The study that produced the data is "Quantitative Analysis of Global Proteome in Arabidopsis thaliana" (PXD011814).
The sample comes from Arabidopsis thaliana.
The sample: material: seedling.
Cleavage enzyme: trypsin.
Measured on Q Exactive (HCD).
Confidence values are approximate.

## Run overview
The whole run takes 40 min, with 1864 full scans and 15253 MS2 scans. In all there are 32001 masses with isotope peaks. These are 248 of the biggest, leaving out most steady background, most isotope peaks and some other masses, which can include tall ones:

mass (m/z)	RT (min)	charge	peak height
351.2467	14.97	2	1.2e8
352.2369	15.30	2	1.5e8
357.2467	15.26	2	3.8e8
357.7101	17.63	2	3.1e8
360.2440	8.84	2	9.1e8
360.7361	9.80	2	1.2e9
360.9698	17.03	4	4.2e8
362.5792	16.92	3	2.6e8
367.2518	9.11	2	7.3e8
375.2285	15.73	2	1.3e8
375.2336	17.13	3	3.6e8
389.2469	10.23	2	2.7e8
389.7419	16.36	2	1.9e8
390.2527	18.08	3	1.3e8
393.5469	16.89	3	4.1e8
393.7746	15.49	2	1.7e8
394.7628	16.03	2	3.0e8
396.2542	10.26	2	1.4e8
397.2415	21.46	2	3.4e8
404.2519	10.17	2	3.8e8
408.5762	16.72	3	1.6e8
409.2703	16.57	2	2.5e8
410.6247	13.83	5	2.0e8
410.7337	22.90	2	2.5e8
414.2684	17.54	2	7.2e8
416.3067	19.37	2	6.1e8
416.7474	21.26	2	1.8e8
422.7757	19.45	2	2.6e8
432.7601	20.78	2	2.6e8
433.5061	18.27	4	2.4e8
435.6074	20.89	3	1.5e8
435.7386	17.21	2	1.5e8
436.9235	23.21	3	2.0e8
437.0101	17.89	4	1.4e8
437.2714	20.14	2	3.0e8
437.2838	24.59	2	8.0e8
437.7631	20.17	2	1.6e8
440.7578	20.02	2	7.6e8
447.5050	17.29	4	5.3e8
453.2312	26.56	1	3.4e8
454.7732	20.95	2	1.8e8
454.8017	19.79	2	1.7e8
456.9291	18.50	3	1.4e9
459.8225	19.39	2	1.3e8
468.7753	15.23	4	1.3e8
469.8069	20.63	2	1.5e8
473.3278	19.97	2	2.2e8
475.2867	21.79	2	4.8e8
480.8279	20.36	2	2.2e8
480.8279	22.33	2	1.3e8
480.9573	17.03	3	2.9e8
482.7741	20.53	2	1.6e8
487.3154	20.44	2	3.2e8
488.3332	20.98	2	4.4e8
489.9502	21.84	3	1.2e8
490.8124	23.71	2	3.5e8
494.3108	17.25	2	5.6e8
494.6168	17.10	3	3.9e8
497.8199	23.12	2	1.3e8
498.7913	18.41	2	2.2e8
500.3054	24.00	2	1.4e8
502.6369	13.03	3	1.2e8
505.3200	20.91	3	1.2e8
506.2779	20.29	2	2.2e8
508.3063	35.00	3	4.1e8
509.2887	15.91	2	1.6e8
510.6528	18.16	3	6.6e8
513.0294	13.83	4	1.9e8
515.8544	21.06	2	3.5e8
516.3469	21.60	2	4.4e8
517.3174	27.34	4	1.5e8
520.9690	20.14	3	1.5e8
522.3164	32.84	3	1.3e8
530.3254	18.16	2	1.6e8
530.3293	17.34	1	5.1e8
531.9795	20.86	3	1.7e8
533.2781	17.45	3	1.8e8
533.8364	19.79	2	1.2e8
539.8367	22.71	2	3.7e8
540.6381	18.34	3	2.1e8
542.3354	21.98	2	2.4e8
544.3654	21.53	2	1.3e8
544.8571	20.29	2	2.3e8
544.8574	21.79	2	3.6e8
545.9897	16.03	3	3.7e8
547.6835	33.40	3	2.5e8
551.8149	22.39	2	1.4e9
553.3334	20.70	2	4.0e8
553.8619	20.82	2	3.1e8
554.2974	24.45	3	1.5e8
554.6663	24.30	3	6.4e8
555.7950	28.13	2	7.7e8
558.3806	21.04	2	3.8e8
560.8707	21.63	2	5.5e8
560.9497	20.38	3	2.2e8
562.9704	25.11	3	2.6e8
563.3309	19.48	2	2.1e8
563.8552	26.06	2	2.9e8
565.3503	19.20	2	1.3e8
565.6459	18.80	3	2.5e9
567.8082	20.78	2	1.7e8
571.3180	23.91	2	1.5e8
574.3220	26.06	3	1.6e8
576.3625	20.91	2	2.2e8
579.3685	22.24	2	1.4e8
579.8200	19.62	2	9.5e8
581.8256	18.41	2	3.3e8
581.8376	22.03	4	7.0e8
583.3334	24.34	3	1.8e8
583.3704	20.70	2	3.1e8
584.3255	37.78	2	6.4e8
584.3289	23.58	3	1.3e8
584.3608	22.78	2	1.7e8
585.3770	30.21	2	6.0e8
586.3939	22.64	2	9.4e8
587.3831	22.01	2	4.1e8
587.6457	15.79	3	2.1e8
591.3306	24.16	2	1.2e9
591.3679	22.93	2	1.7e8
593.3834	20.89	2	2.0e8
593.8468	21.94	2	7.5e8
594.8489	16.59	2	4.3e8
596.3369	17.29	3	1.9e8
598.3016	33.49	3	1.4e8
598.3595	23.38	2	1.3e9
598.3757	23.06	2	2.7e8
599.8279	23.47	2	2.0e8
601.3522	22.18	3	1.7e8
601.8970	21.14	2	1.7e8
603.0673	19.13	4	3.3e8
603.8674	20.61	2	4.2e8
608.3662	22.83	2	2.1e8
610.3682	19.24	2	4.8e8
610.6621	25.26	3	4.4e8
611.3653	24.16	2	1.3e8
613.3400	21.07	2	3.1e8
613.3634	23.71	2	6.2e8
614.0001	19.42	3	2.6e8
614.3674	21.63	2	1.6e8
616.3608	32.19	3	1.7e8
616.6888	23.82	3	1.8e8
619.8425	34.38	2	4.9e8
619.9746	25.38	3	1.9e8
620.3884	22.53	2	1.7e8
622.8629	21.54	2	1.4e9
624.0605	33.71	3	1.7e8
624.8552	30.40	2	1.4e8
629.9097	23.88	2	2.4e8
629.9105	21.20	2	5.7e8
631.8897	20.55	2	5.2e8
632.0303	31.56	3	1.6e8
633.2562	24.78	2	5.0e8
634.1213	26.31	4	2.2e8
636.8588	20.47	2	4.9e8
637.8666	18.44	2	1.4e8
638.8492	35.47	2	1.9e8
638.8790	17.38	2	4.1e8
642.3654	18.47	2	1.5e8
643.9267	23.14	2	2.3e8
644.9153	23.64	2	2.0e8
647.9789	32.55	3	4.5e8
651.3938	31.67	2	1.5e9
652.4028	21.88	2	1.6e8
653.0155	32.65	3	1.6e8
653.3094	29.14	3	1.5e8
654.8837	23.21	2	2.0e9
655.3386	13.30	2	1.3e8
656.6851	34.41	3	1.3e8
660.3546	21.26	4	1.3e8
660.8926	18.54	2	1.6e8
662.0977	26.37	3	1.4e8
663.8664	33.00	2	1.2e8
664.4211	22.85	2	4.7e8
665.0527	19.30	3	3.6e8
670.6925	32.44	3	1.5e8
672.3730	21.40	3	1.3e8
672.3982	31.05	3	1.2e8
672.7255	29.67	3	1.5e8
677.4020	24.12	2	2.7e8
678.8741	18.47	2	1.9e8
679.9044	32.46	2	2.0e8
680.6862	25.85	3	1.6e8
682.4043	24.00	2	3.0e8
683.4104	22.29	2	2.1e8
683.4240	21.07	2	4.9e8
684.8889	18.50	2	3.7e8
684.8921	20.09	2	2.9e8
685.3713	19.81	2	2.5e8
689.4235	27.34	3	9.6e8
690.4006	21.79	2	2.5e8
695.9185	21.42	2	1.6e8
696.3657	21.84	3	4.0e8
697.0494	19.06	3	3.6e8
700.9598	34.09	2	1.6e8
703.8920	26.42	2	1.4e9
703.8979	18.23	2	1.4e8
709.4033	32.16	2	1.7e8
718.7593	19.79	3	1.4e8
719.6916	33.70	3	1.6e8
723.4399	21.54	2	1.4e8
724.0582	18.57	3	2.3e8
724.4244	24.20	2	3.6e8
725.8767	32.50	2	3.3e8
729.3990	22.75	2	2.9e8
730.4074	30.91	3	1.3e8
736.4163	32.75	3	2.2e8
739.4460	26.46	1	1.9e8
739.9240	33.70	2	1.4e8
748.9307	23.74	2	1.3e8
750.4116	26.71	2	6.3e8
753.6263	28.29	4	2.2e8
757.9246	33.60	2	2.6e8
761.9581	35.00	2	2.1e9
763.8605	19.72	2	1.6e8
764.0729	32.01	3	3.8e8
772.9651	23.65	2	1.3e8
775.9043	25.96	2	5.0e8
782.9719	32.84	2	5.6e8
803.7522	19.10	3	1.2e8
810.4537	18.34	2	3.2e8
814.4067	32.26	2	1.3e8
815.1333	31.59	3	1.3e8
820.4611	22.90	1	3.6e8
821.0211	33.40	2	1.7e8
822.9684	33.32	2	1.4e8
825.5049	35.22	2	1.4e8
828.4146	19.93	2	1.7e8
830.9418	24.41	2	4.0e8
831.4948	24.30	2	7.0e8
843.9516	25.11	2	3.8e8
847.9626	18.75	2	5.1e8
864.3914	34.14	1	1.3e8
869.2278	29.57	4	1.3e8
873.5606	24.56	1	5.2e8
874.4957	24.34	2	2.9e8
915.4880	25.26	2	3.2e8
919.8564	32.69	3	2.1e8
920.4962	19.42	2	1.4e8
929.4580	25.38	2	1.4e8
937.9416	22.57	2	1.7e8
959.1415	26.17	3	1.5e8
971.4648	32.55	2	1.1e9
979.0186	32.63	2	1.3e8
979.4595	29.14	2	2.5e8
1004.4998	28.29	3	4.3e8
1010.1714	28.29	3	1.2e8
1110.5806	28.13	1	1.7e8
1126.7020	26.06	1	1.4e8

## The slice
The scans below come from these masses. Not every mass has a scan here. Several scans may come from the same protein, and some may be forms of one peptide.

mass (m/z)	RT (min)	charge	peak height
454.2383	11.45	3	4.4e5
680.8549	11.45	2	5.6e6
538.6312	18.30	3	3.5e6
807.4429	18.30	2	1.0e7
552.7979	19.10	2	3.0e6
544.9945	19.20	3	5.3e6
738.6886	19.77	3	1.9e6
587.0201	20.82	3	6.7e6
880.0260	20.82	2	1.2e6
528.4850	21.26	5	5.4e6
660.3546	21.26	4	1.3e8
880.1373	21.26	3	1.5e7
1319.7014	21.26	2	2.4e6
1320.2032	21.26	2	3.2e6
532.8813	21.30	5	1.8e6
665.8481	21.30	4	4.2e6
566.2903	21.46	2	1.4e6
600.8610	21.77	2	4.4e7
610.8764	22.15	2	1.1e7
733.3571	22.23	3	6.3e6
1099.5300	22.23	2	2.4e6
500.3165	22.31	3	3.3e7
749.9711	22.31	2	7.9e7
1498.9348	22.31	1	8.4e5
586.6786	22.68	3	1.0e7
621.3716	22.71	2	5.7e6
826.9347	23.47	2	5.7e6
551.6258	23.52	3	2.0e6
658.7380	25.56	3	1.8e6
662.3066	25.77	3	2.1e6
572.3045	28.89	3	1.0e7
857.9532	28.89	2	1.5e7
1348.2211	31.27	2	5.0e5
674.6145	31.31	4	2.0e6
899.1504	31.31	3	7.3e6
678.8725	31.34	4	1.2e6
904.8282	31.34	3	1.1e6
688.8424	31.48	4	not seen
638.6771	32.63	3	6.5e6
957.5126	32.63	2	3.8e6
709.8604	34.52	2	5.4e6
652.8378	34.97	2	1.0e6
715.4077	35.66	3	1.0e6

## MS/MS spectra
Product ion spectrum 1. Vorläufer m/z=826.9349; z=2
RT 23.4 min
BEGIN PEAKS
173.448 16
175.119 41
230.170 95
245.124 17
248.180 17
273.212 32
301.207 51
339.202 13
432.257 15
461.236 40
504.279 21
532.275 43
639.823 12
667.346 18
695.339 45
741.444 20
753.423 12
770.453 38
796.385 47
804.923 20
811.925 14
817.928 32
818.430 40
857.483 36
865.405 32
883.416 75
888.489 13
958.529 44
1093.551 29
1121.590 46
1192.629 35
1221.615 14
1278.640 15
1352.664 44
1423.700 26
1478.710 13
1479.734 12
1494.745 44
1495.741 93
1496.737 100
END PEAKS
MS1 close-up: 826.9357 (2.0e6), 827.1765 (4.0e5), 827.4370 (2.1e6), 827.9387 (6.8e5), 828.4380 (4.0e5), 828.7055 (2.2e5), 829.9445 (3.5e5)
Peak annotations: y1 175.119; intact tag 230.170; y2-NH3 245.124; a1 273.212; b1 301.207; internal PLQ 339.202; y4 432.257; b2 461.236; a3 504.279; b3 532.275; a4 667.346; b4 695.339; y7-NH3 753.423; y7 770.453; b5 796.385; precursor-H2O++ 817.928; precursor-NH3++ 818.430; y8 857.483; b6-H2O 865.405; b6 883.416; y9 958.529; b8 1093.551; y10 1121.590; y11 1192.629; b9 1221.615; b10 1278.640; y12 1352.664
Best candidate: [TMT6plex]-AC[Carbamidomethyl]AYTSPLQGISR (prob. 0.99)

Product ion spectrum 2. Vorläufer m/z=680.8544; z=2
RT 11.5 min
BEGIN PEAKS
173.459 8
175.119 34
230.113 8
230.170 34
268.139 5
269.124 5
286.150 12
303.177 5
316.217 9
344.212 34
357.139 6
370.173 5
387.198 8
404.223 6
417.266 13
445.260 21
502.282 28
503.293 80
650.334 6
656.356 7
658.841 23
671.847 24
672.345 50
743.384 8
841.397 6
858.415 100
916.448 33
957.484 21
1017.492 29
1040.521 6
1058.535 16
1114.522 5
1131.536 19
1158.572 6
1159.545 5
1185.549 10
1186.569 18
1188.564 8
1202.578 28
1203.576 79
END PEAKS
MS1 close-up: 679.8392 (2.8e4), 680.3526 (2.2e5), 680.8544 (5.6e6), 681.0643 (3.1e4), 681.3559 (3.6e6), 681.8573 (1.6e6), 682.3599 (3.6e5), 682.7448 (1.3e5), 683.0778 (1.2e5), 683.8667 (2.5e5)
Peak annotations: y1 175.119; internal TQ 230.113; intact tag 230.170; y2-NH3 286.150; y2 303.177; a1 316.217; b1 344.212; internal PGSD 357.139; y3-NH3 387.198; y3 404.223; a2 417.266; b2 445.260; b3 502.282; y4 503.293; b5 656.356; precursor-H2O++ 671.847; precursor-NH3++ 672.345; b6 743.384; b7 858.415; y9 916.448; b8 957.484; y10 1017.492; b9-H2O 1040.521; b9 1058.535
Best candidate: [TMT6plex]-NTGPGSDVTQR (prob. 0.99)

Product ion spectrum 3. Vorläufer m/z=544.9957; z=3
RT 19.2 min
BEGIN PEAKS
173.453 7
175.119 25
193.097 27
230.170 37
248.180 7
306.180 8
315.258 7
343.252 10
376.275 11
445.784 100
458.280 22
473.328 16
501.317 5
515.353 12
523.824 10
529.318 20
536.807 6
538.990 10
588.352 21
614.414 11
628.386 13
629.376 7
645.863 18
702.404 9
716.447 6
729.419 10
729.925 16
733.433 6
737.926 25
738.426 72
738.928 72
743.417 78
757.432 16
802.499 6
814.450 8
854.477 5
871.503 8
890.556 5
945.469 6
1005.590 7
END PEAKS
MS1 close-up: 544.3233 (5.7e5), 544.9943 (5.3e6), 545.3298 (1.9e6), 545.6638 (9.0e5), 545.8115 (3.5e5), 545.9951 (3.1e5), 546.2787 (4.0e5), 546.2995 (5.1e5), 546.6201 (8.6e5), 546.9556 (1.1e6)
Peak annotations: y1 175.119; intact tag 230.170; a1 315.258; b1 343.252; y6++ 445.784; b2 458.280; y2-NH3 515.353; b3 529.318; precursor-H2O+++ 538.990; y9++ 588.352; y3-NH3 614.414; b4 628.386; y10++ 645.863; b10++ 729.925; b5 743.417; y5-NH3 802.499; b6 814.450; y6 890.556; y7 1005.590
Best candidate: [TMT6plex]-IDAVDASTVK[TMT6plex]R (prob. 0.99)

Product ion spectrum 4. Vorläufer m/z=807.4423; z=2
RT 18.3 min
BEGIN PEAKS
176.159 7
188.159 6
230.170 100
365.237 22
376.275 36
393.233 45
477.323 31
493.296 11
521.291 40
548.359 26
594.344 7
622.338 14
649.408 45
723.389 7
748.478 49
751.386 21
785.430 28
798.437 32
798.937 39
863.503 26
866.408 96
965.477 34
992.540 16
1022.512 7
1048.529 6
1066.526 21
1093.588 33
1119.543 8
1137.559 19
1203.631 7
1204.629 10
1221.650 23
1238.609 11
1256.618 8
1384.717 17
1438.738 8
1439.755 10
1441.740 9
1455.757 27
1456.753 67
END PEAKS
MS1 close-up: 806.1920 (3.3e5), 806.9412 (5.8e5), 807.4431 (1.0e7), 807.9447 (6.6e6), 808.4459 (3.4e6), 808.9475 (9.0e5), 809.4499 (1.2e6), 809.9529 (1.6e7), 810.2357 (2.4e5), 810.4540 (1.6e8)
Peak annotations: intact tag 230.170; a1 365.237; y1 376.275; b1 393.233; y2 477.323; a2 493.296; b2 521.291; y3 548.359; a3 594.344; b3 622.338; y4 649.408; a4 723.389; y5 748.478; b4 751.386; precursor-H2O++ 798.437; precursor-H2O++ 13C 798.937; y6 863.503; b5 866.408; b6 965.477; y7 992.540; b7 1066.526; y8 1093.588; b8-H2O 1119.543; b8 1137.559; y9-H2O 1203.631; y9-NH3 1204.629; y9 1221.650; b9 1238.609
Best candidate: [TMT6plex]-YQTEDVTATK[TMT6plex] (prob. 0.99)

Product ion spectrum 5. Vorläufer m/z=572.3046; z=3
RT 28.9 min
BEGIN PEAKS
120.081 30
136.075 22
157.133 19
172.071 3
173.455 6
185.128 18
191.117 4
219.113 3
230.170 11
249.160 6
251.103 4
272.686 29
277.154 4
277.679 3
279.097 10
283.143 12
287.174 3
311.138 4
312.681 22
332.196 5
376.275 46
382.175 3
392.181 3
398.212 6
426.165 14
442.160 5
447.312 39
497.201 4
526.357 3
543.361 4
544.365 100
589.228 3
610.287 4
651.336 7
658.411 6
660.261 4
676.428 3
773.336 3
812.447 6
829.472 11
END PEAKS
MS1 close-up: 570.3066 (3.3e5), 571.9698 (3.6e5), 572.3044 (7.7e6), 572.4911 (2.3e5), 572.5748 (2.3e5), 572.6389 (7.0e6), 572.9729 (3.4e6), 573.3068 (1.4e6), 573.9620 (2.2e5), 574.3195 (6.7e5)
Peak annotations: imm. F 120.081; imm. Y 136.075; a2 157.133; internal GN 172.071; b2 185.128; internal AF-CO 191.117; internal AF 219.113; intact tag 230.170; internal YI-CO 249.160; internal YD-CO 251.103; y3++ 272.686; internal YI 277.154; internal YD 279.097; internal FY-CO 283.143; internal FY 311.138; b3 332.196; y1 376.275; internal AFY 382.175; internal DYI 392.181; internal FYD 426.165; internal YDY 442.160; y2 447.312; internal AFYD 497.201; y3-H2O 526.357; y3 544.365; internal FYDY 589.228; b5 610.287; y4 658.411; y6-NH3 812.447; y6 829.472
Best candidate: LAFYDYIGNNPAK[TMT6plex] (prob. 0.99)

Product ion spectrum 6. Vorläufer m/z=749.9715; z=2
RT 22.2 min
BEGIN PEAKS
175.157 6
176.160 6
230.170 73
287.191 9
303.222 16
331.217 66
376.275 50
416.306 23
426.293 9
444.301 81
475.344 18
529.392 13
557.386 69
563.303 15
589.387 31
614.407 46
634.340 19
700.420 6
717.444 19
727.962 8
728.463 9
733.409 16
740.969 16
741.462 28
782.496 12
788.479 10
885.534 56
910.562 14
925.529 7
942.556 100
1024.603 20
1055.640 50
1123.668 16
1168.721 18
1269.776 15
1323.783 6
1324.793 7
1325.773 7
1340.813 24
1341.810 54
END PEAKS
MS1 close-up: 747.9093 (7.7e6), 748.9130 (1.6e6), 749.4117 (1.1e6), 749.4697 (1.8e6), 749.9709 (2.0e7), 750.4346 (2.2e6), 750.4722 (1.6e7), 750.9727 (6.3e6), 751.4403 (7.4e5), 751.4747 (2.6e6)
Peak annotations: intact tag 230.170; a1 303.222; b1 331.217; y1 376.275; a2 416.306; b2-H2O 426.293; b2 444.301; y2 475.344; a3 529.392; b3 557.386; y3 589.387; b4 614.407; y4-NH3 700.420; y4 717.444; precursor-H2O++ 740.969; precursor-NH3++ 741.462; b6 782.496; y5 788.479; y6 885.534; b7 910.562; y7-NH3 925.529; y7 942.556; b8 1024.603; y8 1055.640; b9 1123.668; y9 1168.721
Best candidate: [TMT6plex]-TILGPAQNVK[TMT6plex] (prob. 0.99)

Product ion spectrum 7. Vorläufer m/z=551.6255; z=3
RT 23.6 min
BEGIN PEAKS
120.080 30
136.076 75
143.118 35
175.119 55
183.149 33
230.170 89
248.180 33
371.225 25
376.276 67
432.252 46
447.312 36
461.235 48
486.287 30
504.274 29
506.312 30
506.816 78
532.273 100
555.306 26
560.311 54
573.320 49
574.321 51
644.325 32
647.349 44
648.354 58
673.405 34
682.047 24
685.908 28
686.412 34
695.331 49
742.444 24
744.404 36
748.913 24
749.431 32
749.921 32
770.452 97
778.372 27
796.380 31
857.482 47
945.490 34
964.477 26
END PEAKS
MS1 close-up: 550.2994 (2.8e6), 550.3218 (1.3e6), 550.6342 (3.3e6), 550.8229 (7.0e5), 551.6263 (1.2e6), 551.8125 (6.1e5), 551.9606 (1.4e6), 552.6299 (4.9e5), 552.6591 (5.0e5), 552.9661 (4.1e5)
Same neutral mass as scan 1, at another charge and at about the same time. Recurring here: that scan's b2, b3, b4, b5, y1, y4, y7 and y8.
Peak annotations: imm. Y 136.076; y1 175.119; intact tag 230.170; y4 432.252; b2 461.235; a3 504.274; b3 532.273; y5 560.311; y6 673.405; b4 695.331; y7 770.452; b5-H2O 778.372; b5 796.380; y8 857.482
Best candidate: [TMT6plex]-AC[Carbamidomethyl]AYTSPLQGISR (prob. 0.99)

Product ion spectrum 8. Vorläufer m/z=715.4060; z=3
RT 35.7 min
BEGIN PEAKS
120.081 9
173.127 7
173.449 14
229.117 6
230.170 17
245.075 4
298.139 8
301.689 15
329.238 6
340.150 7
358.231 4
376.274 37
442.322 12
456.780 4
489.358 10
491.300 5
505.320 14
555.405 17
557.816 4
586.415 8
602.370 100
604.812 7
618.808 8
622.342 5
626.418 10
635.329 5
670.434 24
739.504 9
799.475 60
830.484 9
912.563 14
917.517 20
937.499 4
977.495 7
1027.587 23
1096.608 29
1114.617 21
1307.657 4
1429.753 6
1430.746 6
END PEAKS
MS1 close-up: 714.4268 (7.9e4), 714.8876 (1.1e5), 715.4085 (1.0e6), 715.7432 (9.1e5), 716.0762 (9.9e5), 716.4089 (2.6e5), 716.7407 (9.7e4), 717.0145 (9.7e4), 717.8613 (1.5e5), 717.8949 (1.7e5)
Peak annotations: internal ID 229.117; intact tag 230.170; internal DE 245.075; y3++ 301.689; b1 329.238; y4++ 358.231; y1 376.274; b2 442.322; y2 505.320; b3 555.405; y3 602.370; b4 670.434; b5 799.475; y5 830.484; b6 912.563; y6 917.517; b7 1027.587; b8-H2O 1096.608; b8 1114.617; b11 1429.753; b11 13C 1430.746
Best candidate: [TMT6plex]-VIIDELDSISDLPEK[TMT6plex] (prob. 0.99)

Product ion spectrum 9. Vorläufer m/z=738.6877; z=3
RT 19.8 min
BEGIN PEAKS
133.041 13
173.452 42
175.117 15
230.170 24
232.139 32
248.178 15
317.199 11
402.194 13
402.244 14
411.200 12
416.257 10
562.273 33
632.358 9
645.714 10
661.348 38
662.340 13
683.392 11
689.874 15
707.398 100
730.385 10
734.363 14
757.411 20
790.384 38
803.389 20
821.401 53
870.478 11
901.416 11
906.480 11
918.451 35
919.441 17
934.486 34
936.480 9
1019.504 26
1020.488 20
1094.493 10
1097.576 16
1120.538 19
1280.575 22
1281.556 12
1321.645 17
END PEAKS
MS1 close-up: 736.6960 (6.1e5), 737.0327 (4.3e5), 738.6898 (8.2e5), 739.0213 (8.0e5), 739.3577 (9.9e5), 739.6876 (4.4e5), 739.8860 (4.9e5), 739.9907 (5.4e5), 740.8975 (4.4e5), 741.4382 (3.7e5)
Peak annotations: imm. C(cam) 133.041; y1 175.117; intact tag 230.170; y2 232.139; y4 402.244; y5 562.273; y6 661.348; b6 734.363; y7 790.384; b7-H2O 803.389; b7 821.401; y8-NH3 901.416; y8 918.451; b8 934.486; y9 1019.504; y10 1120.538; y11 1280.575
Best candidate: [TMT6plex]-VGM[Oxidation]GSGSIC[Carbamidomethyl]TTQEVC[Carbamidomethyl]AVGR (prob. 0.99)

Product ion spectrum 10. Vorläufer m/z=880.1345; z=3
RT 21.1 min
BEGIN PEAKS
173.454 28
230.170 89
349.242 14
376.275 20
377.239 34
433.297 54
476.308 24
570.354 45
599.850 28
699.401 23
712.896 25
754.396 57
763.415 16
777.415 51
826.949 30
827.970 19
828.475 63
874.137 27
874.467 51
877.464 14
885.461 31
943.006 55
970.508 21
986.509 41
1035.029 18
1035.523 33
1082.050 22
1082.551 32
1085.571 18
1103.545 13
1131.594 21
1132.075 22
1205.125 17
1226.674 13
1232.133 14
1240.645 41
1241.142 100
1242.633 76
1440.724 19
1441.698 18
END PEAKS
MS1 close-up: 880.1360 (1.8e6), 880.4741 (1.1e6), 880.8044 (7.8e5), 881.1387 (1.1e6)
Peak annotations: intact tag 230.170; a1 349.242; y1 376.275; b1 377.239; y2 433.297; b2 476.308; y3 570.354; b6++ 599.850; y4 699.401; b8++ 712.896; b4 754.396; b9++ 777.415; b10++ 826.949; precursor-H2O+++ 874.137; precursor-NH3+++ 874.467; b11++ 877.464; y6 885.461; y13++ 943.006; b13++ 970.508; y7 986.509; b14++ 1035.029; b14++ 13C 1035.523; y15++ 1082.050; y15++ 13C 1082.551; y8 1085.571; b15++ 1103.545; y16++ 1131.594; b16++ 1132.075; y11 1440.724
Best candidate: [TMT6plex]-FVYDK[TMT6plex]SPEEVTGEEHGK[TMT6plex] (prob. 0.99)

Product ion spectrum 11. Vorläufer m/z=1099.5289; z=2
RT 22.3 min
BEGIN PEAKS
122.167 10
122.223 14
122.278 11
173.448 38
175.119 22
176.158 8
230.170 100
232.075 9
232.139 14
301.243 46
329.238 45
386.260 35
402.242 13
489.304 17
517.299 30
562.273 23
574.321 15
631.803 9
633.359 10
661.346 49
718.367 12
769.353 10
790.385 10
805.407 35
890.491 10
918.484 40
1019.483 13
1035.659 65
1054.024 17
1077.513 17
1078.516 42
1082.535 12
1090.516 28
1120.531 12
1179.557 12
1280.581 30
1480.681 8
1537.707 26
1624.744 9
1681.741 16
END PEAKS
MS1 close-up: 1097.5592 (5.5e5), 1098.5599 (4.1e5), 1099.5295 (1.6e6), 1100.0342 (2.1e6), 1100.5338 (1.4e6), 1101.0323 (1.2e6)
Compared with scan 9, this peptide measures about 16.00 Da lighter. Shared peaks include scan 9's y1, y2, y4, y5, y7, y9, y10 and y11. Shifted by that mass: scan 9's b6 to 718.367, b7 to 805.407, b8 to 918.484.
Peak annotations: y1 175.119; intact tag 230.170; internal C[Carbamidomethyl]A 232.075; y2 232.139; a1 301.243; b1 329.238; b2 386.260; y4 402.242; a3 489.304; b3 517.299; y5 562.273; b4 574.321; a5 633.359; b5 661.346; b6 718.367; y14++ 769.353; y7 790.385; b7 805.407; a8 890.491; b8 918.484; y9 1019.483; b9 1078.516; precursor-H2O++ 1090.516; y10 1120.531; b10 1179.557; y11 1280.581; y13 1480.681; b13 1537.707; y15 1624.744; y16 1681.741
Best candidate: [TMT6plex]-VGMGSGSIC[Carbamidomethyl]TTQEVC[Carbamidomethyl]AVGR (prob. 0.99)

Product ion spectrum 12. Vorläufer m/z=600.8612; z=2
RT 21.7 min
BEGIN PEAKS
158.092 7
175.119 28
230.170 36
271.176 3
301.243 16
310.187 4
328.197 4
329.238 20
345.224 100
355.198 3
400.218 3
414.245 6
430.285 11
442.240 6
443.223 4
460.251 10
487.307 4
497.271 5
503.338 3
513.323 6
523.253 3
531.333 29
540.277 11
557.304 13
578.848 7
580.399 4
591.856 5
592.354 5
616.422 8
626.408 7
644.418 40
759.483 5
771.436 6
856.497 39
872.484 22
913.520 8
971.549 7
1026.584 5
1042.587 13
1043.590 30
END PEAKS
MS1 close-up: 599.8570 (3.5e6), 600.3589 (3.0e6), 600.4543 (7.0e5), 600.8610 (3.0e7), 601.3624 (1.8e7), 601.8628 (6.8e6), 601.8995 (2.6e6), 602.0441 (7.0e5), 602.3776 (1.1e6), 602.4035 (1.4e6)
Peak annotations: y1-NH3 158.092; y1 175.119; intact tag 230.170; y2-NH3 271.176; a1 301.243; y3-NH3 328.197; b1 329.238; y3 345.224; b2 430.285; y4-H2O 442.240; y4-NH3 443.223; y4 460.251; a3 503.338; b3-H2O 513.323; b3 531.333; y5-NH3 540.277; y5 557.304; precursor-H2O++ 591.856; precursor-H2O++ 13C 592.354; a4 616.422; b4-H2O 626.408; b4 644.418; y7 771.436; b6 856.497; y8 872.484; b7 913.520
Best candidate: [TMT6plex]-VTTLPN[Deamidated]GLR (prob. 0.99)

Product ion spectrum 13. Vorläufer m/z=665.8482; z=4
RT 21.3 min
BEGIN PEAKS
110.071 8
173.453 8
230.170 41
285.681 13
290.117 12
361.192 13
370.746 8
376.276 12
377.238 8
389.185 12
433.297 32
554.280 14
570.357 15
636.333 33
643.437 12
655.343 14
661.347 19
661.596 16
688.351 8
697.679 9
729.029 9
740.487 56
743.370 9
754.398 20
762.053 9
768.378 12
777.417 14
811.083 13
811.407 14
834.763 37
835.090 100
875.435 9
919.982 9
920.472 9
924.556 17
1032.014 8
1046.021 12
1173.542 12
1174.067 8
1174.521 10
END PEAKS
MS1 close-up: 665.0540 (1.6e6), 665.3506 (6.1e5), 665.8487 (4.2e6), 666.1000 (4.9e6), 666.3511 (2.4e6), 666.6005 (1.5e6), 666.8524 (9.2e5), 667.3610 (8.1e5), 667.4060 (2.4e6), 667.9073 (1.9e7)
Against scan 10, this peptide measures about 21.98 Da heavier. The peaks in common include that scan's b1, b4, b9++, y1, y2 and y3. Moved by the same mass, divided by the ion's charge: that scan's b14++ to 1046.021.
Peak annotations: imm. H 110.071; intact tag 230.170; y3++ 285.681; y4++ 361.192; y1 376.276; b1 377.238; y2 433.297; y8++ 554.280; y3 570.357; y13+++ 636.333; precursor-H2O++++ 661.347; precursor-NH3++++ 661.596; y15+++ 729.029; b15+++ 743.370; b4 754.398; y16+++ 762.053; b9++ 777.417; b14++ 1046.021
Best candidate: [TMT6plex]-FVYDK[TMT6plex]SPEEVTGEEHGK[TMT6plex] and a sodium ion in place of a proton (+21.982 Da), position not fixed by the fragments (prob. 0.90)

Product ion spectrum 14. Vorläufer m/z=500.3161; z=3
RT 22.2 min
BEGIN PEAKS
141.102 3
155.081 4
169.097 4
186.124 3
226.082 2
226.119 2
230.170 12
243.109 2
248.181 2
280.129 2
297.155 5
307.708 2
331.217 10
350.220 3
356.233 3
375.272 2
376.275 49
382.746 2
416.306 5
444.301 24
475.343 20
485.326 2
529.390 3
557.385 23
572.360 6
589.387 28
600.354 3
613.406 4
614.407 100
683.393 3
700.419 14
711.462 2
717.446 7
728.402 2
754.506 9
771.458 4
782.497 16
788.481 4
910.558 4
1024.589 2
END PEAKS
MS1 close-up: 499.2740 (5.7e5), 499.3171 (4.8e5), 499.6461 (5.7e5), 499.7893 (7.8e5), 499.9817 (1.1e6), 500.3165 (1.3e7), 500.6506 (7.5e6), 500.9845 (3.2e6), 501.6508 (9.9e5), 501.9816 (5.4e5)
Same neutral mass as scan 6, at another charge and at about the same time. Shared peaks include that scan's b6, b7, b8, y1, y2, y3, y4 and y5.
Peak annotations: internal PA-CO 141.102; internal GP 155.081; internal PA 169.097; internal GPA 226.119; intact tag 230.170; internal QN 243.109; internal PAQ 297.155; b1 331.217; y1 376.275; a2 416.306; b2 444.301; y2 475.343; a3 529.390; b3 557.385; y3-NH3 572.360; y3 589.387; b4 614.407; y4-NH3 700.419; b5 711.462; y4 717.446; a6 754.506; y5-NH3 771.458; b6 782.497; y5 788.481; b7 910.558; b8 1024.589
Best candidate: [TMT6plex]-TILGPAQNVK[TMT6plex] (prob. 0.99)

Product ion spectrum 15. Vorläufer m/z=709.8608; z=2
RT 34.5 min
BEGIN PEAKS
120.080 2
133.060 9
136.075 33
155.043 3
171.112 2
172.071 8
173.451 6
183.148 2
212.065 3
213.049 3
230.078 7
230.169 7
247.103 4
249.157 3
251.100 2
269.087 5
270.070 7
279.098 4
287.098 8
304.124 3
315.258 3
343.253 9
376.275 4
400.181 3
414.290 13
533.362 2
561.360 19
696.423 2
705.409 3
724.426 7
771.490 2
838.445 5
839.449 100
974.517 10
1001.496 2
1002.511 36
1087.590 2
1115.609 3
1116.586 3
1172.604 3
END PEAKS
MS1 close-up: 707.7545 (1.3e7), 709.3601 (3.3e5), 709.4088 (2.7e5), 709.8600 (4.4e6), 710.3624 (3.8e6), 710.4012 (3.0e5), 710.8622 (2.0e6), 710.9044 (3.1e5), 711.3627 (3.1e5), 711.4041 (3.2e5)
Peak annotations: imm. F 120.080; y1 133.060; imm. Y 136.075; internal IG 171.112; internal GN 172.071; y2-NH3 230.078; intact tag 230.169; y2 247.103; internal YD-CO 251.100; internal YD 279.098; y3-NH3 287.098; y3 304.124; a1 315.258; b1 343.253; y4-NH3 400.181; b2 414.290; a3 533.362; b3 561.360; a4 696.423; b4 724.426; b5 839.449; a6 974.517; b6 1002.511
Best candidate: [TMT6plex]-LAFYDYIGNN (prob. 0.99)

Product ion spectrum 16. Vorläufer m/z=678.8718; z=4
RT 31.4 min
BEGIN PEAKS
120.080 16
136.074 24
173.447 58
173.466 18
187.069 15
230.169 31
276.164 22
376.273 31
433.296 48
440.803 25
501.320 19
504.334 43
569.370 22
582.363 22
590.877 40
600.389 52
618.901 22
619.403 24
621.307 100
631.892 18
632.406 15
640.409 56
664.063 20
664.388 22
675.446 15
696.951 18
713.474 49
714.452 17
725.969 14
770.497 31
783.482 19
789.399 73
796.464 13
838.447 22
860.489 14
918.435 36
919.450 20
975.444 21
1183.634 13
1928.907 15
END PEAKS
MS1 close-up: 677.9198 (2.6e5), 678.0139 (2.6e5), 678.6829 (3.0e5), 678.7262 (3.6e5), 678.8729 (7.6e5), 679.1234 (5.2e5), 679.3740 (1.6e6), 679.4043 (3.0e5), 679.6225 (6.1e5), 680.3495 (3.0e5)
Peak annotations: imm. Y 136.074; intact tag 230.169; y1 376.273; y2 433.296; b3 501.320; y3 504.334; b4 600.389; b5 713.474; b6 770.497; y6 838.447; b10 1183.634
Best candidate: [TMT6plex]-TVAVIGPNSDVTETM[Oxidation]IGNYAGK[TMT6plex] picked at isotope +1 (prob. 0.90)

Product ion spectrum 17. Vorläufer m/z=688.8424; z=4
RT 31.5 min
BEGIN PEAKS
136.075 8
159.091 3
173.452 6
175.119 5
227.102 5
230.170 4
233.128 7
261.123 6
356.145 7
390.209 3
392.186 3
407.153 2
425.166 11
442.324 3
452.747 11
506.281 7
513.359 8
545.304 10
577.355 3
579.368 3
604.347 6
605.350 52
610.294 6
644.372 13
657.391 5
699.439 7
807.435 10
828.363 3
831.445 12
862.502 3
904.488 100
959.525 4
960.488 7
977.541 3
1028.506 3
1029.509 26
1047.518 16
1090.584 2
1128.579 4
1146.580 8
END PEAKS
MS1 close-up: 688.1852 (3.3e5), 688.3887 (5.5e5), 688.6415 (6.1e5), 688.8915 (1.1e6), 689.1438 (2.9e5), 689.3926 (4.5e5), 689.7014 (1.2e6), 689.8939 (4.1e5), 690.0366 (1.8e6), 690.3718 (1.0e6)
Peak annotations: no ion series assigned
Best candidate: unassigned

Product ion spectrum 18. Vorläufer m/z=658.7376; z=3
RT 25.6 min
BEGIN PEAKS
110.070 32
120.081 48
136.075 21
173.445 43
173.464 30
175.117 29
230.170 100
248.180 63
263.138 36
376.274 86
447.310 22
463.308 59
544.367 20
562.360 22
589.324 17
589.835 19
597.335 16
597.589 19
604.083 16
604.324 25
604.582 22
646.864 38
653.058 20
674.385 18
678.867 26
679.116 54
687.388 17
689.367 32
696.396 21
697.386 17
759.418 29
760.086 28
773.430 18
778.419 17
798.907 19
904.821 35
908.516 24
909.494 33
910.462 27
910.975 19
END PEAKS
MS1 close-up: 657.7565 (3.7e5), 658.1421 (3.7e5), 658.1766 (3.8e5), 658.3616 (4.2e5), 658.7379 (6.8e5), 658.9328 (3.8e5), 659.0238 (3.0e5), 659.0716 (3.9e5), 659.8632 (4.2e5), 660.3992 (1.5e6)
Peak annotations: intact tag 230.170; y1 376.274; b4-NH3++ 447.310; y2 562.360; y8++ 589.324; precursor-NH3+++ 653.058; y4 778.419
Best candidate: [TMT6plex]-K[TMT6plex]PLLQSASEWK[TMT6plex] (prob. 0.50); else other (prob. 0.50)

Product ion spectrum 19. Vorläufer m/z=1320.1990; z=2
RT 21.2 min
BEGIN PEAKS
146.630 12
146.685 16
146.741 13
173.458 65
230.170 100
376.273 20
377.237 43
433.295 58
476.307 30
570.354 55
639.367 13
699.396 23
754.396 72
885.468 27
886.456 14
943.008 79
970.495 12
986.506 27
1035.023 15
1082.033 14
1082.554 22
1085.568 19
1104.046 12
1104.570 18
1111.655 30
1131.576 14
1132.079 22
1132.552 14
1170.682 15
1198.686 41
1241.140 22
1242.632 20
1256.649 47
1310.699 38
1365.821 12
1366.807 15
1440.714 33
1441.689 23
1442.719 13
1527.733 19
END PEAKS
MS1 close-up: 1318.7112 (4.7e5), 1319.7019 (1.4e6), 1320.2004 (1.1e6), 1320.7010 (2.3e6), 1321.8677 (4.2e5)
Peak annotations: intact tag 230.170; y1 376.273; b1 377.237; y2 433.295; b2 476.307; y3 570.354; b3 639.367; y4 699.396; b4 754.396; y6 885.468; y13++ 943.008; b13++ 970.495; y7 986.506; b14++ 1035.023; y15++ 1082.033; y8 1085.568; b5 1111.655; y16++ 1131.576; b16++ 1132.079; a6 1170.682; b6 1198.686; precursor-H2O++ 1310.699; y11 1440.714; y12 1527.733
Best candidate: [TMT6plex]-FVYDK[TMT6plex]SPEEVTGEEHGK[TMT6plex] picked at isotope +1 (prob. 0.99)

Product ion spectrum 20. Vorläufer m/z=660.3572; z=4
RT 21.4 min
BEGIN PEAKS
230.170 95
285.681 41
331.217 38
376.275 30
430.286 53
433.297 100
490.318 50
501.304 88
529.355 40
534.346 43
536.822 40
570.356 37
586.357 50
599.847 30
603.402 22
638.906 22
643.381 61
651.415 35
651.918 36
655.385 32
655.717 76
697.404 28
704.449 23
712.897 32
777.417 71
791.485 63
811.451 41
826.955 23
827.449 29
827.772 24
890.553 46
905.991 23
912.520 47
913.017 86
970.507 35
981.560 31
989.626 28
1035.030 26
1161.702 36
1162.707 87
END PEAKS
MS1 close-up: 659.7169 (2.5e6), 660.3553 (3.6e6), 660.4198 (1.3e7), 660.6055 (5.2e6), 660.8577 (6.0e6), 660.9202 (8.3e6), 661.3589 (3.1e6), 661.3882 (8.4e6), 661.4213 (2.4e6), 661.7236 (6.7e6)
The same neutral mass as scan 10, at another charge and at about the same time. Shared peaks include scan 10's b8++, b9++, b10++, b13++, b14++, y1, y2 and y3.
Peak annotations: intact tag 230.170; y3++ 285.681; y1 376.275; y2 433.297; y3 570.356; b6++ 599.847; b8++ 712.897; b9++ 777.417; b10++ 826.955; b10++ 13C 827.449; b12++ 905.991; b13++ 970.507; b14++ 1035.030
Best candidate: [TMT6plex]-FVYDK[TMT6plex]SPEEVTGEEHGK[TMT6plex] (prob. 0.99)
Probably mixed in: [TMT6plex]-TVVSTLGGK[TMT6plex] [z=2] - b2 430.286; y3 490.318; b3 529.355; y4 603.402; y5 704.449; y6 791.485; y7 890.553; y8 989.626

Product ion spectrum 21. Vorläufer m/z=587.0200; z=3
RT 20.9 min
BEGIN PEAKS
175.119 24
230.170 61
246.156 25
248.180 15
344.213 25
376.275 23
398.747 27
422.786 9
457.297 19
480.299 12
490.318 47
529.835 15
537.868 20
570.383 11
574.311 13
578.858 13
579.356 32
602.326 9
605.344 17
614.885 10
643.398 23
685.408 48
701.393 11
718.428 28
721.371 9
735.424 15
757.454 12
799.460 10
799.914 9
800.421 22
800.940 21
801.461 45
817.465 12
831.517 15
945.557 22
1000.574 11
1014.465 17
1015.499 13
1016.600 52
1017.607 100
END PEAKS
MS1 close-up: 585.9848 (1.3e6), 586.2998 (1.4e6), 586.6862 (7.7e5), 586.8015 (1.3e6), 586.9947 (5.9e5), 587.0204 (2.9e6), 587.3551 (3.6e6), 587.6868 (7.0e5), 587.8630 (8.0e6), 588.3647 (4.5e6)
Peak annotations: y1 175.119; intact tag 230.170; y2 246.156; b5++ 480.299; b6++ 529.835; y6 602.326; b8++ 614.885; b9++ 643.398; y7 701.393; b11++ 757.454; y10 1000.574
Best candidate: [TMT6plex]-DK[TMT6plex]GISVVAGVEAR (prob. 0.99)

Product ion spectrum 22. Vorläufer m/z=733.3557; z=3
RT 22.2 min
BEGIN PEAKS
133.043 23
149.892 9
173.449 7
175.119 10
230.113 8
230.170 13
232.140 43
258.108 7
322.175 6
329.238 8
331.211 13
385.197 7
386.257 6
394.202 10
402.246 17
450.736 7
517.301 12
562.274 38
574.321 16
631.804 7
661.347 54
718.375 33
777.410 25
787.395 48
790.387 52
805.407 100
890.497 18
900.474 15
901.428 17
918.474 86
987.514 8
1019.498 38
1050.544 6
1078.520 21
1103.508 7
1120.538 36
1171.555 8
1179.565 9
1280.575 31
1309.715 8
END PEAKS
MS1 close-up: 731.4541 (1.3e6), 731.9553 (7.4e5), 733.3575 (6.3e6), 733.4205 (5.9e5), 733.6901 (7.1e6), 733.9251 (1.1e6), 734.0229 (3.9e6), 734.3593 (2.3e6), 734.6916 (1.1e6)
Same neutral mass as scan 11, at another charge and at about the same time. Shared peaks include that scan's y1, y2, y4, y5, y7, y9, y10 and y11.
Peak annotations: imm. C(cam) 133.043; y1 175.119; internal TQ 230.113; intact tag 230.170; y2 232.140; internal QE 258.108; b1 329.238; y3 331.211; b2 386.257; y4 402.246; b3 517.301; y5 562.274; b4 574.321; b5 661.347; b6 718.375; a7 777.410; b7-H2O 787.395; y7 790.387; b7 805.407; b8-H2O 900.474; y8-NH3 901.428; y9 1019.498; b9 1078.520; y10-NH3 1103.508; y10 1120.538; b10 1179.565; y11 1280.575
Best candidate: [TMT6plex]-VGMGSGSIC[Carbamidomethyl]TTQEVC[Carbamidomethyl]AVGR (prob. 0.99)

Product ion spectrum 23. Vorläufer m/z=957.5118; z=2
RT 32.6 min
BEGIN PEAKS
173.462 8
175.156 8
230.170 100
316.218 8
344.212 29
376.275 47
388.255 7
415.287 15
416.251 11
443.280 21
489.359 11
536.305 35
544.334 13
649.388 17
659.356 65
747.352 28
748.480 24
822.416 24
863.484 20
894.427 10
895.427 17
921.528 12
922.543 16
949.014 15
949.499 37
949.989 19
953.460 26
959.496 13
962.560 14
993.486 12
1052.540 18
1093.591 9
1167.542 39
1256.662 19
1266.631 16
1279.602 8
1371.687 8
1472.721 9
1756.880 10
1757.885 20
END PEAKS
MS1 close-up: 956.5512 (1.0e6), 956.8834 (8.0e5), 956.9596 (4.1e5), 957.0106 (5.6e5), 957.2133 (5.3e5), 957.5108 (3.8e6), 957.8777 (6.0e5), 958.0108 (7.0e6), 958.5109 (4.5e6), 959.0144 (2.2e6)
Peak annotations: intact tag 230.170; y1 376.275; a1 388.255; b1 416.251; y2 489.359; b4 747.352; b5 894.427; y6 921.528; b6 993.486
Best candidate: [TMT6plex]-WSEDFVGNNFIK[TMT6plex] (prob. 0.99)

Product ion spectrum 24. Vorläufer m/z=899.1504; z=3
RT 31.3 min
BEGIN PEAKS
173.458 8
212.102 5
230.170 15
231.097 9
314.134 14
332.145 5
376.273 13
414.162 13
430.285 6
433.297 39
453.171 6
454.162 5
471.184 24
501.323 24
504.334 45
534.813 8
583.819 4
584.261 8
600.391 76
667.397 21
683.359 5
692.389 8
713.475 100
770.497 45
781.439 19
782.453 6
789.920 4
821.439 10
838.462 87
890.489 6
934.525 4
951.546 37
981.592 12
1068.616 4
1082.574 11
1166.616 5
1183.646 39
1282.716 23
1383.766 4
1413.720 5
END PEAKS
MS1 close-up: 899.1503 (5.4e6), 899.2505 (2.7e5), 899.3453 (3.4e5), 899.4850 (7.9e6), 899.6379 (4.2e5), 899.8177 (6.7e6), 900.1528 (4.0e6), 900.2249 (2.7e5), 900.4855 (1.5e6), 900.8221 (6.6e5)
Peak annotations: internal PN 212.102; intact tag 230.170; internal TE 231.097; internal TET-H2O 314.134; internal TET 332.145; y1 376.273; internal PNSD 414.162; b2 430.285; y2 433.297; b3 501.323; y3 504.334; b4 600.391; y4 667.397; b5 713.475; b6 770.497; y5 781.439; y6-NH3 821.439; y6 838.462; y7-NH3 934.525; y7 951.546; b8 981.592; b9 1068.616; b10-NH3 1166.616; b10 1183.646; b11 1282.716; b12 1383.766; y11 1413.720
Best candidate: [TMT6plex]-TVAVIGPNSDVTETMIGNYAGK[TMT6plex] (prob. 0.98)

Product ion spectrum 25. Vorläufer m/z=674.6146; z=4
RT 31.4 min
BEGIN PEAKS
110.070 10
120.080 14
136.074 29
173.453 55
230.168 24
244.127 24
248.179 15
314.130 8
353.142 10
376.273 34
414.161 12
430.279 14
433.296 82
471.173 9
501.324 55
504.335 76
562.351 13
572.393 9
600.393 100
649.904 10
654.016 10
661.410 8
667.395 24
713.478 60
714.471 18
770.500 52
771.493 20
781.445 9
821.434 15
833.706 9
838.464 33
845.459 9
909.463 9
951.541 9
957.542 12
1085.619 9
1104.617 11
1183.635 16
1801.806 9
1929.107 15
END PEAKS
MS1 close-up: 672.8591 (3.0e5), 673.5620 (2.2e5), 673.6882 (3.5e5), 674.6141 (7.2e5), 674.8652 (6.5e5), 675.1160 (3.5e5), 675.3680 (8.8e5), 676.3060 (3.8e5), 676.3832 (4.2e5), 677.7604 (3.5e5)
Same neutral mass as scan 24, at another charge and at about the same time. The peaks in common include that scan's b10, y1, y2, y3, y4, y5, y6 and y7.
Peak annotations: imm. Y 136.074; intact tag 230.168; y1 376.273; internal PNSD 414.161; b2 430.279; y2 433.296; b3 501.324; y3 504.335; b4 600.393; y4 667.395; b5 713.478; b6 770.500; y5 781.445; y6-NH3 821.434; y6 838.464; y7 951.541; b10 1183.635
Best candidate: [TMT6plex]-TVAVIGPNSDVTETMIGNYAGK[TMT6plex] (prob. 0.99)

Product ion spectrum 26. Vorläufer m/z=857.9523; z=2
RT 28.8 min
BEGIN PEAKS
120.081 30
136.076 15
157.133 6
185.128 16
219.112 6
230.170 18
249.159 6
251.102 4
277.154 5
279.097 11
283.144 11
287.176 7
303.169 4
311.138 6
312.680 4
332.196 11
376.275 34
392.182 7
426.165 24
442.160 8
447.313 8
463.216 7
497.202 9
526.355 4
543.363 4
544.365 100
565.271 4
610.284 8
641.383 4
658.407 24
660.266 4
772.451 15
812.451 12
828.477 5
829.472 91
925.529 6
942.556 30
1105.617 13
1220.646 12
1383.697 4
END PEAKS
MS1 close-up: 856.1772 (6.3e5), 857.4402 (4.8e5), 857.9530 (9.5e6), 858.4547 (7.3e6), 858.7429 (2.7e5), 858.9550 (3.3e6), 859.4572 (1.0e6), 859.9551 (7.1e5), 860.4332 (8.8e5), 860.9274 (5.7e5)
The same neutral mass as scan 5, in a different charge state and at about the same time. Recurring here: that scan's b2, b3, b5, y1, y2, y3, y4 and y6.
Peak annotations: imm. F 120.081; imm. Y 136.076; a2 157.133; b2 185.128; internal AF 219.112; intact tag 230.170; internal YI-CO 249.159; internal YD-CO 251.102; internal YI 277.154; internal YD 279.097; internal FY-CO 283.144; internal FY 311.138; b3 332.196; y1 376.275; internal DYI 392.182; internal FYD 426.165; internal YDY 442.160; y2 447.313; internal AFYD 497.202; y3-H2O 526.355; y3 544.365; b5 610.284; y4-NH3 641.383; y4 658.407; y5 772.451; y6-NH3 812.451; y6 829.472; y7-NH3 925.529; y7 942.556; y8 1105.617; y9 1220.646; y10 1383.697
Best candidate: LAFYDYIGNNPAK[TMT6plex] (prob. 0.99)

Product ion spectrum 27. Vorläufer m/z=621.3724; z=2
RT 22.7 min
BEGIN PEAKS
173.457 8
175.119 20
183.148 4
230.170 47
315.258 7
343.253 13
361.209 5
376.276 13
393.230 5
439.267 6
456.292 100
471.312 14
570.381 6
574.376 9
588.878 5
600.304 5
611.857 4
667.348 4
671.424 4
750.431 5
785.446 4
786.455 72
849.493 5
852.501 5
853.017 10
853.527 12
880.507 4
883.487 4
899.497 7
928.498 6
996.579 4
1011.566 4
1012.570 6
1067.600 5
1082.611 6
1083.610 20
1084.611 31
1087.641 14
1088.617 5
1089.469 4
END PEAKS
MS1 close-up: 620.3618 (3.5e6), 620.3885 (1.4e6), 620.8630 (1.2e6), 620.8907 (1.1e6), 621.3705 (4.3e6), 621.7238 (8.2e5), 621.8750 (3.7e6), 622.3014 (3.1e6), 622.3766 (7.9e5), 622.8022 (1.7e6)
Peak annotations: y1 175.119; intact tag 230.170; a1 315.258; b1 343.253; y4-NH3 439.267; y4 456.292; b2 471.312; b3 570.381; b4 671.424; b5 786.455; y8 899.497
Best candidate: [TMT6plex]-IQVTDPIAR (prob. 0.99)

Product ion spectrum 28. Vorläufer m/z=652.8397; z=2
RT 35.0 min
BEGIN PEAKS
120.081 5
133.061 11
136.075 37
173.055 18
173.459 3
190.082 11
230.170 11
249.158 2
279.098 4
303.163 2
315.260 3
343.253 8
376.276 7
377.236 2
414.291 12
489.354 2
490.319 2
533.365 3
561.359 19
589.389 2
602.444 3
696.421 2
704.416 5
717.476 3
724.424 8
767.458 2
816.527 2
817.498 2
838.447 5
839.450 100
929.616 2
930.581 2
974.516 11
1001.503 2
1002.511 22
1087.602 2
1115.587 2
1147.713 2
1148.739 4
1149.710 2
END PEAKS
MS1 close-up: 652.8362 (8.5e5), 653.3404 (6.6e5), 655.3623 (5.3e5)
Relative to scan 15, the neutral mass is about 114.04 Da lighter. Shared peaks include scan 15's b1, b2, b3, b4, b5, b6 and y1. Moved by the same mass: scan 15's y3 to 190.082 (y2 here).
Peak annotations: imm. F 120.081; y1 133.061; imm. Y 136.075; y2-NH3 173.055; y2 190.082; intact tag 230.170; internal YD 279.098; y3 303.163; a1 315.260; b1 343.253; b2 414.291; a3 533.365; b3 561.359; b4 724.424; b5 839.450; a6 974.516; b6 1002.511; a7 1087.602; b7 1115.587
Best candidate: [TMT6plex]-LAFYDYIGN (prob. 0.99)

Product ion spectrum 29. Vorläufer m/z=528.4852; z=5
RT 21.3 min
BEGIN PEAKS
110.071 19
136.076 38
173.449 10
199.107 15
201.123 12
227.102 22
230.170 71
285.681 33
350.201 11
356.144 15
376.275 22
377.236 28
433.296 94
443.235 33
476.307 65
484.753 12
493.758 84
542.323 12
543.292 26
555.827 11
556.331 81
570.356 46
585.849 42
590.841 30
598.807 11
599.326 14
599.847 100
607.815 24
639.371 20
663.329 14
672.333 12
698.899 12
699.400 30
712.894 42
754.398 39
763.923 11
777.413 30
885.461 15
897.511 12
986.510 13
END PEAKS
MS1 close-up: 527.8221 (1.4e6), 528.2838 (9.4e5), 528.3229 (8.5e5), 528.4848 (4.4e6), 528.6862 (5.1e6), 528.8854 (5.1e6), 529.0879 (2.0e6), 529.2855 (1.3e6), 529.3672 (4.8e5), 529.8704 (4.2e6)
The same neutral mass as scan 10, at another charge and at about the same time. The peaks in common include that scan's b8++, b9++, y1, y2, y3, y4, y6 and y7.
Peak annotations: imm. H 110.071; imm. Y 136.076; internal PE-CO 199.107; internal VT 201.123; internal PE 227.102; intact tag 230.170; y3++ 285.681; y4++ 350.201; internal PEE 356.144; y1 376.275; b1 377.236; y2 433.296; y6++ 443.235; b2 476.307; y7-H2O++ 484.753; y7++ 493.758; y8++ 543.292; b5++ 556.331; y3 570.356; b6-H2O++ 590.841; y9-H2O++ 598.807; b6++ 599.847; y9++ 607.815; b3 639.371; y10-H2O++ 663.329; y10++ 672.333; y4 699.400; b8++ 712.894; b4 754.398; b9++ 777.413; y6 885.461; y7 986.510
Best candidate: [TMT6plex]-FVYDK[TMT6plex]SPEEVTGEEHGK[TMT6plex] (prob. 0.99)

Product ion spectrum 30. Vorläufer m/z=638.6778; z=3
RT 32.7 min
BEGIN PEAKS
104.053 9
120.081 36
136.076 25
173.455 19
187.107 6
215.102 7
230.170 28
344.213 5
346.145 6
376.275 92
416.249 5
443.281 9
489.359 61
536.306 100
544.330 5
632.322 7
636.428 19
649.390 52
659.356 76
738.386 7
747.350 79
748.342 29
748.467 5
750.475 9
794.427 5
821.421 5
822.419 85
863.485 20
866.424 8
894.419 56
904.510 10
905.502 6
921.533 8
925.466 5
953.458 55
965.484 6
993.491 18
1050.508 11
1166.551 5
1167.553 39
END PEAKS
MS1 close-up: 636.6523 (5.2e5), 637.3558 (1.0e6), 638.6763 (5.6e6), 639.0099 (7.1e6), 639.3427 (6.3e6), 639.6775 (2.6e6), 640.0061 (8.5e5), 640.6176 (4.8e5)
The same neutral mass as scan 23, at another charge and at about the same time. Recurring here: that scan's b1, b4, b5, b6, y1, y2 and y6.
Peak annotations: imm. F 120.081; intact tag 230.170; y1 376.275; b1 416.249; y2 489.359; b3 632.322; y3 636.428; b4 747.350; y4 750.475; a5 866.424; b5 894.419; y6-NH3 904.510; y6 921.533; b6 993.491; b7 1050.508
Best candidate: [TMT6plex]-WSEDFVGNNFIK[TMT6plex] (prob. 0.99)

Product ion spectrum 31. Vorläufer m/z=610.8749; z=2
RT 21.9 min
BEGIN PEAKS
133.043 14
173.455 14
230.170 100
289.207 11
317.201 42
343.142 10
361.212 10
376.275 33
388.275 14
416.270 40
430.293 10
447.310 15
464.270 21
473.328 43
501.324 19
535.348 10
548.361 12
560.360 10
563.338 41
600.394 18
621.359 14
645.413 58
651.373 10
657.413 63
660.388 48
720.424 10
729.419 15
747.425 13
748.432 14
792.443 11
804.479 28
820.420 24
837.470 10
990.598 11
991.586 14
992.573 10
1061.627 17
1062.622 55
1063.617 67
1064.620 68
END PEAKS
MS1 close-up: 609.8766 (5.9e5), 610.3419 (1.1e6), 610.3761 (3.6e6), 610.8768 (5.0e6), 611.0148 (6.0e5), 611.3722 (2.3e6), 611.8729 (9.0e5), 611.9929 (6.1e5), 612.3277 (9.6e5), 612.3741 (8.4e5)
Peak annotations: intact tag 230.170; a1 289.207; b1 317.201; y1 376.275; b2 430.293; a3 473.328; b3 501.324; b4 600.394; y3 621.359; y4 720.424
Best candidate: [TMT6plex]-SLAVMNK[TMT6plex] (prob. 0.95)

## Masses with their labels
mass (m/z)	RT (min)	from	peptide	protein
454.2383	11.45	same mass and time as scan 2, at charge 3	[TMT6plex]-NTGPGSDVTQR	PME1
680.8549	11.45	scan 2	[TMT6plex]-NTGPGSDVTQR	PME1
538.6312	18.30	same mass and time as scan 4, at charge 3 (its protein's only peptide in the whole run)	[TMT6plex]-YQTEDVTATK[TMT6plex]	RH6 (rests on one peptide)
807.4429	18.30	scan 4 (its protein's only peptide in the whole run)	[TMT6plex]-YQTEDVTATK[TMT6plex]	RH6 (rests on one peptide)
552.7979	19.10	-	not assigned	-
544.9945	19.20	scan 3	[TMT6plex]-IDAVDASTVK[TMT6plex]R	MPPbeta
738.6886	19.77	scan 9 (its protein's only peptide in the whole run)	[TMT6plex]-VGM[Oxidation]GSGSIC[Carbamidomethyl]TTQEVC[Carbamidomethyl]AVGR	At1g16350 (or a close relative) (rests on one peptide)
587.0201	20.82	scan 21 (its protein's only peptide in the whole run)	[TMT6plex]-DK[TMT6plex]GISVVAGVEAR	APT1 (rests on one peptide)
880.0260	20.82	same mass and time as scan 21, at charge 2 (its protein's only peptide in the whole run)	[TMT6plex]-DK[TMT6plex]GISVVAGVEAR	APT1 (rests on one peptide)
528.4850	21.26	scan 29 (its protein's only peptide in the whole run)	[TMT6plex]-FVYDK[TMT6plex]SPEEVTGEEHGK[TMT6plex]	PBP1 (or a close relative) (rests on one peptide)
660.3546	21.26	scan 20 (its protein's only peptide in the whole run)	[TMT6plex]-FVYDK[TMT6plex]SPEEVTGEEHGK[TMT6plex]	PBP1 (or a close relative) (rests on one peptide)
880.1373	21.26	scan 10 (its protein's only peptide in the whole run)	[TMT6plex]-FVYDK[TMT6plex]SPEEVTGEEHGK[TMT6plex]	PBP1 (or a close relative) (rests on one peptide)
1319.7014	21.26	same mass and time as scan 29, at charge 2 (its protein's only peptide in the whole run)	[TMT6plex]-FVYDK[TMT6plex]SPEEVTGEEHGK[TMT6plex]	PBP1 (or a close relative) (rests on one peptide)
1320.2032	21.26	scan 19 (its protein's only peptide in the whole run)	[TMT6plex]-FVYDK[TMT6plex]SPEEVTGEEHGK[TMT6plex] picked at isotope +1	PBP1 (or a close relative) (rests on one peptide)
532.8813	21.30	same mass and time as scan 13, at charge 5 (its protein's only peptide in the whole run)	[TMT6plex]-FVYDK[TMT6plex]SPEEVTGEEHGK[TMT6plex] with a sodium ion in place of a proton (+21.982 Da); the site is not settled	PBP1 (or a close relative) (rests on one peptide)
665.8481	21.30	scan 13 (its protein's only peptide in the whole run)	[TMT6plex]-FVYDK[TMT6plex]SPEEVTGEEHGK[TMT6plex] plus a sodium ion in place of a proton (+21.982 Da), site not determined	PBP1 (or a close relative) (rests on one peptide)
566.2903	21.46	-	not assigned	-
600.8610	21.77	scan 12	[TMT6plex]-VTTLPN[Deamidated]GLR	MPPbeta
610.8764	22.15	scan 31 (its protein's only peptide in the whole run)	[TMT6plex]-SLAVMNK[TMT6plex]	SYP51 (rests on one peptide)
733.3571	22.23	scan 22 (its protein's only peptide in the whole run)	[TMT6plex]-VGMGSGSIC[Carbamidomethyl]TTQEVC[Carbamidomethyl]AVGR	At1g16350 (or a close relative) (rests on one peptide)
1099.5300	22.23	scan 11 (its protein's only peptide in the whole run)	[TMT6plex]-VGMGSGSIC[Carbamidomethyl]TTQEVC[Carbamidomethyl]AVGR	At1g16350 (or a close relative) (rests on one peptide)
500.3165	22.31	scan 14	[TMT6plex]-TILGPAQNVK[TMT6plex]	MPPbeta
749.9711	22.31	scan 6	[TMT6plex]-TILGPAQNVK[TMT6plex]	MPPbeta
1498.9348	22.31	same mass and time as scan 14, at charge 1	[TMT6plex]-TILGPAQNVK[TMT6plex]	MPPbeta
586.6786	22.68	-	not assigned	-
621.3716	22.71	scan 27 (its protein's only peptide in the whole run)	[TMT6plex]-IQVTDPIAR	NRPB5A (rests on one peptide)
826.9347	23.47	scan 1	[TMT6plex]-AC[Carbamidomethyl]AYTSPLQGISR	BXL1
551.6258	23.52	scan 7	[TMT6plex]-AC[Carbamidomethyl]AYTSPLQGISR	BXL1
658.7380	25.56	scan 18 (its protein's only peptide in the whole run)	[TMT6plex]-K[TMT6plex]PLLQSASEWK[TMT6plex] (only a guess)	At4g24160, if the peptide is right (rests on one peptide)
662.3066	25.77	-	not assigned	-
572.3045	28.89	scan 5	LAFYDYIGNNPAK[TMT6plex]	psbB
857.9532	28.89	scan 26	LAFYDYIGNNPAK[TMT6plex]	psbB
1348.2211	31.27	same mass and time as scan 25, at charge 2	[TMT6plex]-TVAVIGPNSDVTETMIGNYAGK[TMT6plex]	BXL1
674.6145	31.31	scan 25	[TMT6plex]-TVAVIGPNSDVTETMIGNYAGK[TMT6plex]	BXL1
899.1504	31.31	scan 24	[TMT6plex]-TVAVIGPNSDVTETMIGNYAGK[TMT6plex]	BXL1
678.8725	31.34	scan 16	[TMT6plex]-TVAVIGPNSDVTETM[Oxidation]IGNYAGK[TMT6plex] picked at isotope +1	BXL1
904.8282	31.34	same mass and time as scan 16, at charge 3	[TMT6plex]-TVAVIGPNSDVTETM[Oxidation]IGNYAGK[TMT6plex] picked at isotope +1	BXL1
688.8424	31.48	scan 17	not assigned	-
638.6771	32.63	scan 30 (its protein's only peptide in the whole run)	[TMT6plex]-WSEDFVGNNFIK[TMT6plex]	GSTU8 (rests on one peptide)
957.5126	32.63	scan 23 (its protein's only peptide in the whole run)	[TMT6plex]-WSEDFVGNNFIK[TMT6plex]	GSTU8 (rests on one peptide)
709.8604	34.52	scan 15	[TMT6plex]-LAFYDYIGNN	psbB
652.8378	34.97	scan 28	[TMT6plex]-LAFYDYIGN	psbB
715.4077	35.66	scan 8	[TMT6plex]-VIIDELDSISDLPEK[TMT6plex]	PME1

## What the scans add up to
- Scans 1, 7, 16, 24 and 25: 2 peptides of Beta-D-xylosidase 1 (BXL1, Q9FGY1). These scans cover residues 419-453 of its 774 residues.
- Scans 2 and 8: 2 peptides of Pectinesterase 1 (PME1, Q43867). These scans cover residues 111-125 and 536-546 of its 586 residues.
- Scans 3, 6, 12 and 14: 3 peptides of Probable mitochondrial-processing peptidase subunit beta, mitochondrial (MPPbeta, Q42290). These scans cover residues 99-107, 250-259 and 484-494 of its 531 residues.
- Scans 5, 15, 26 and 28: 3 peptides of Photosystem II CP47 reaction center protein (psbB, P56777). These scans cover residues 309-321 of its 508 residues.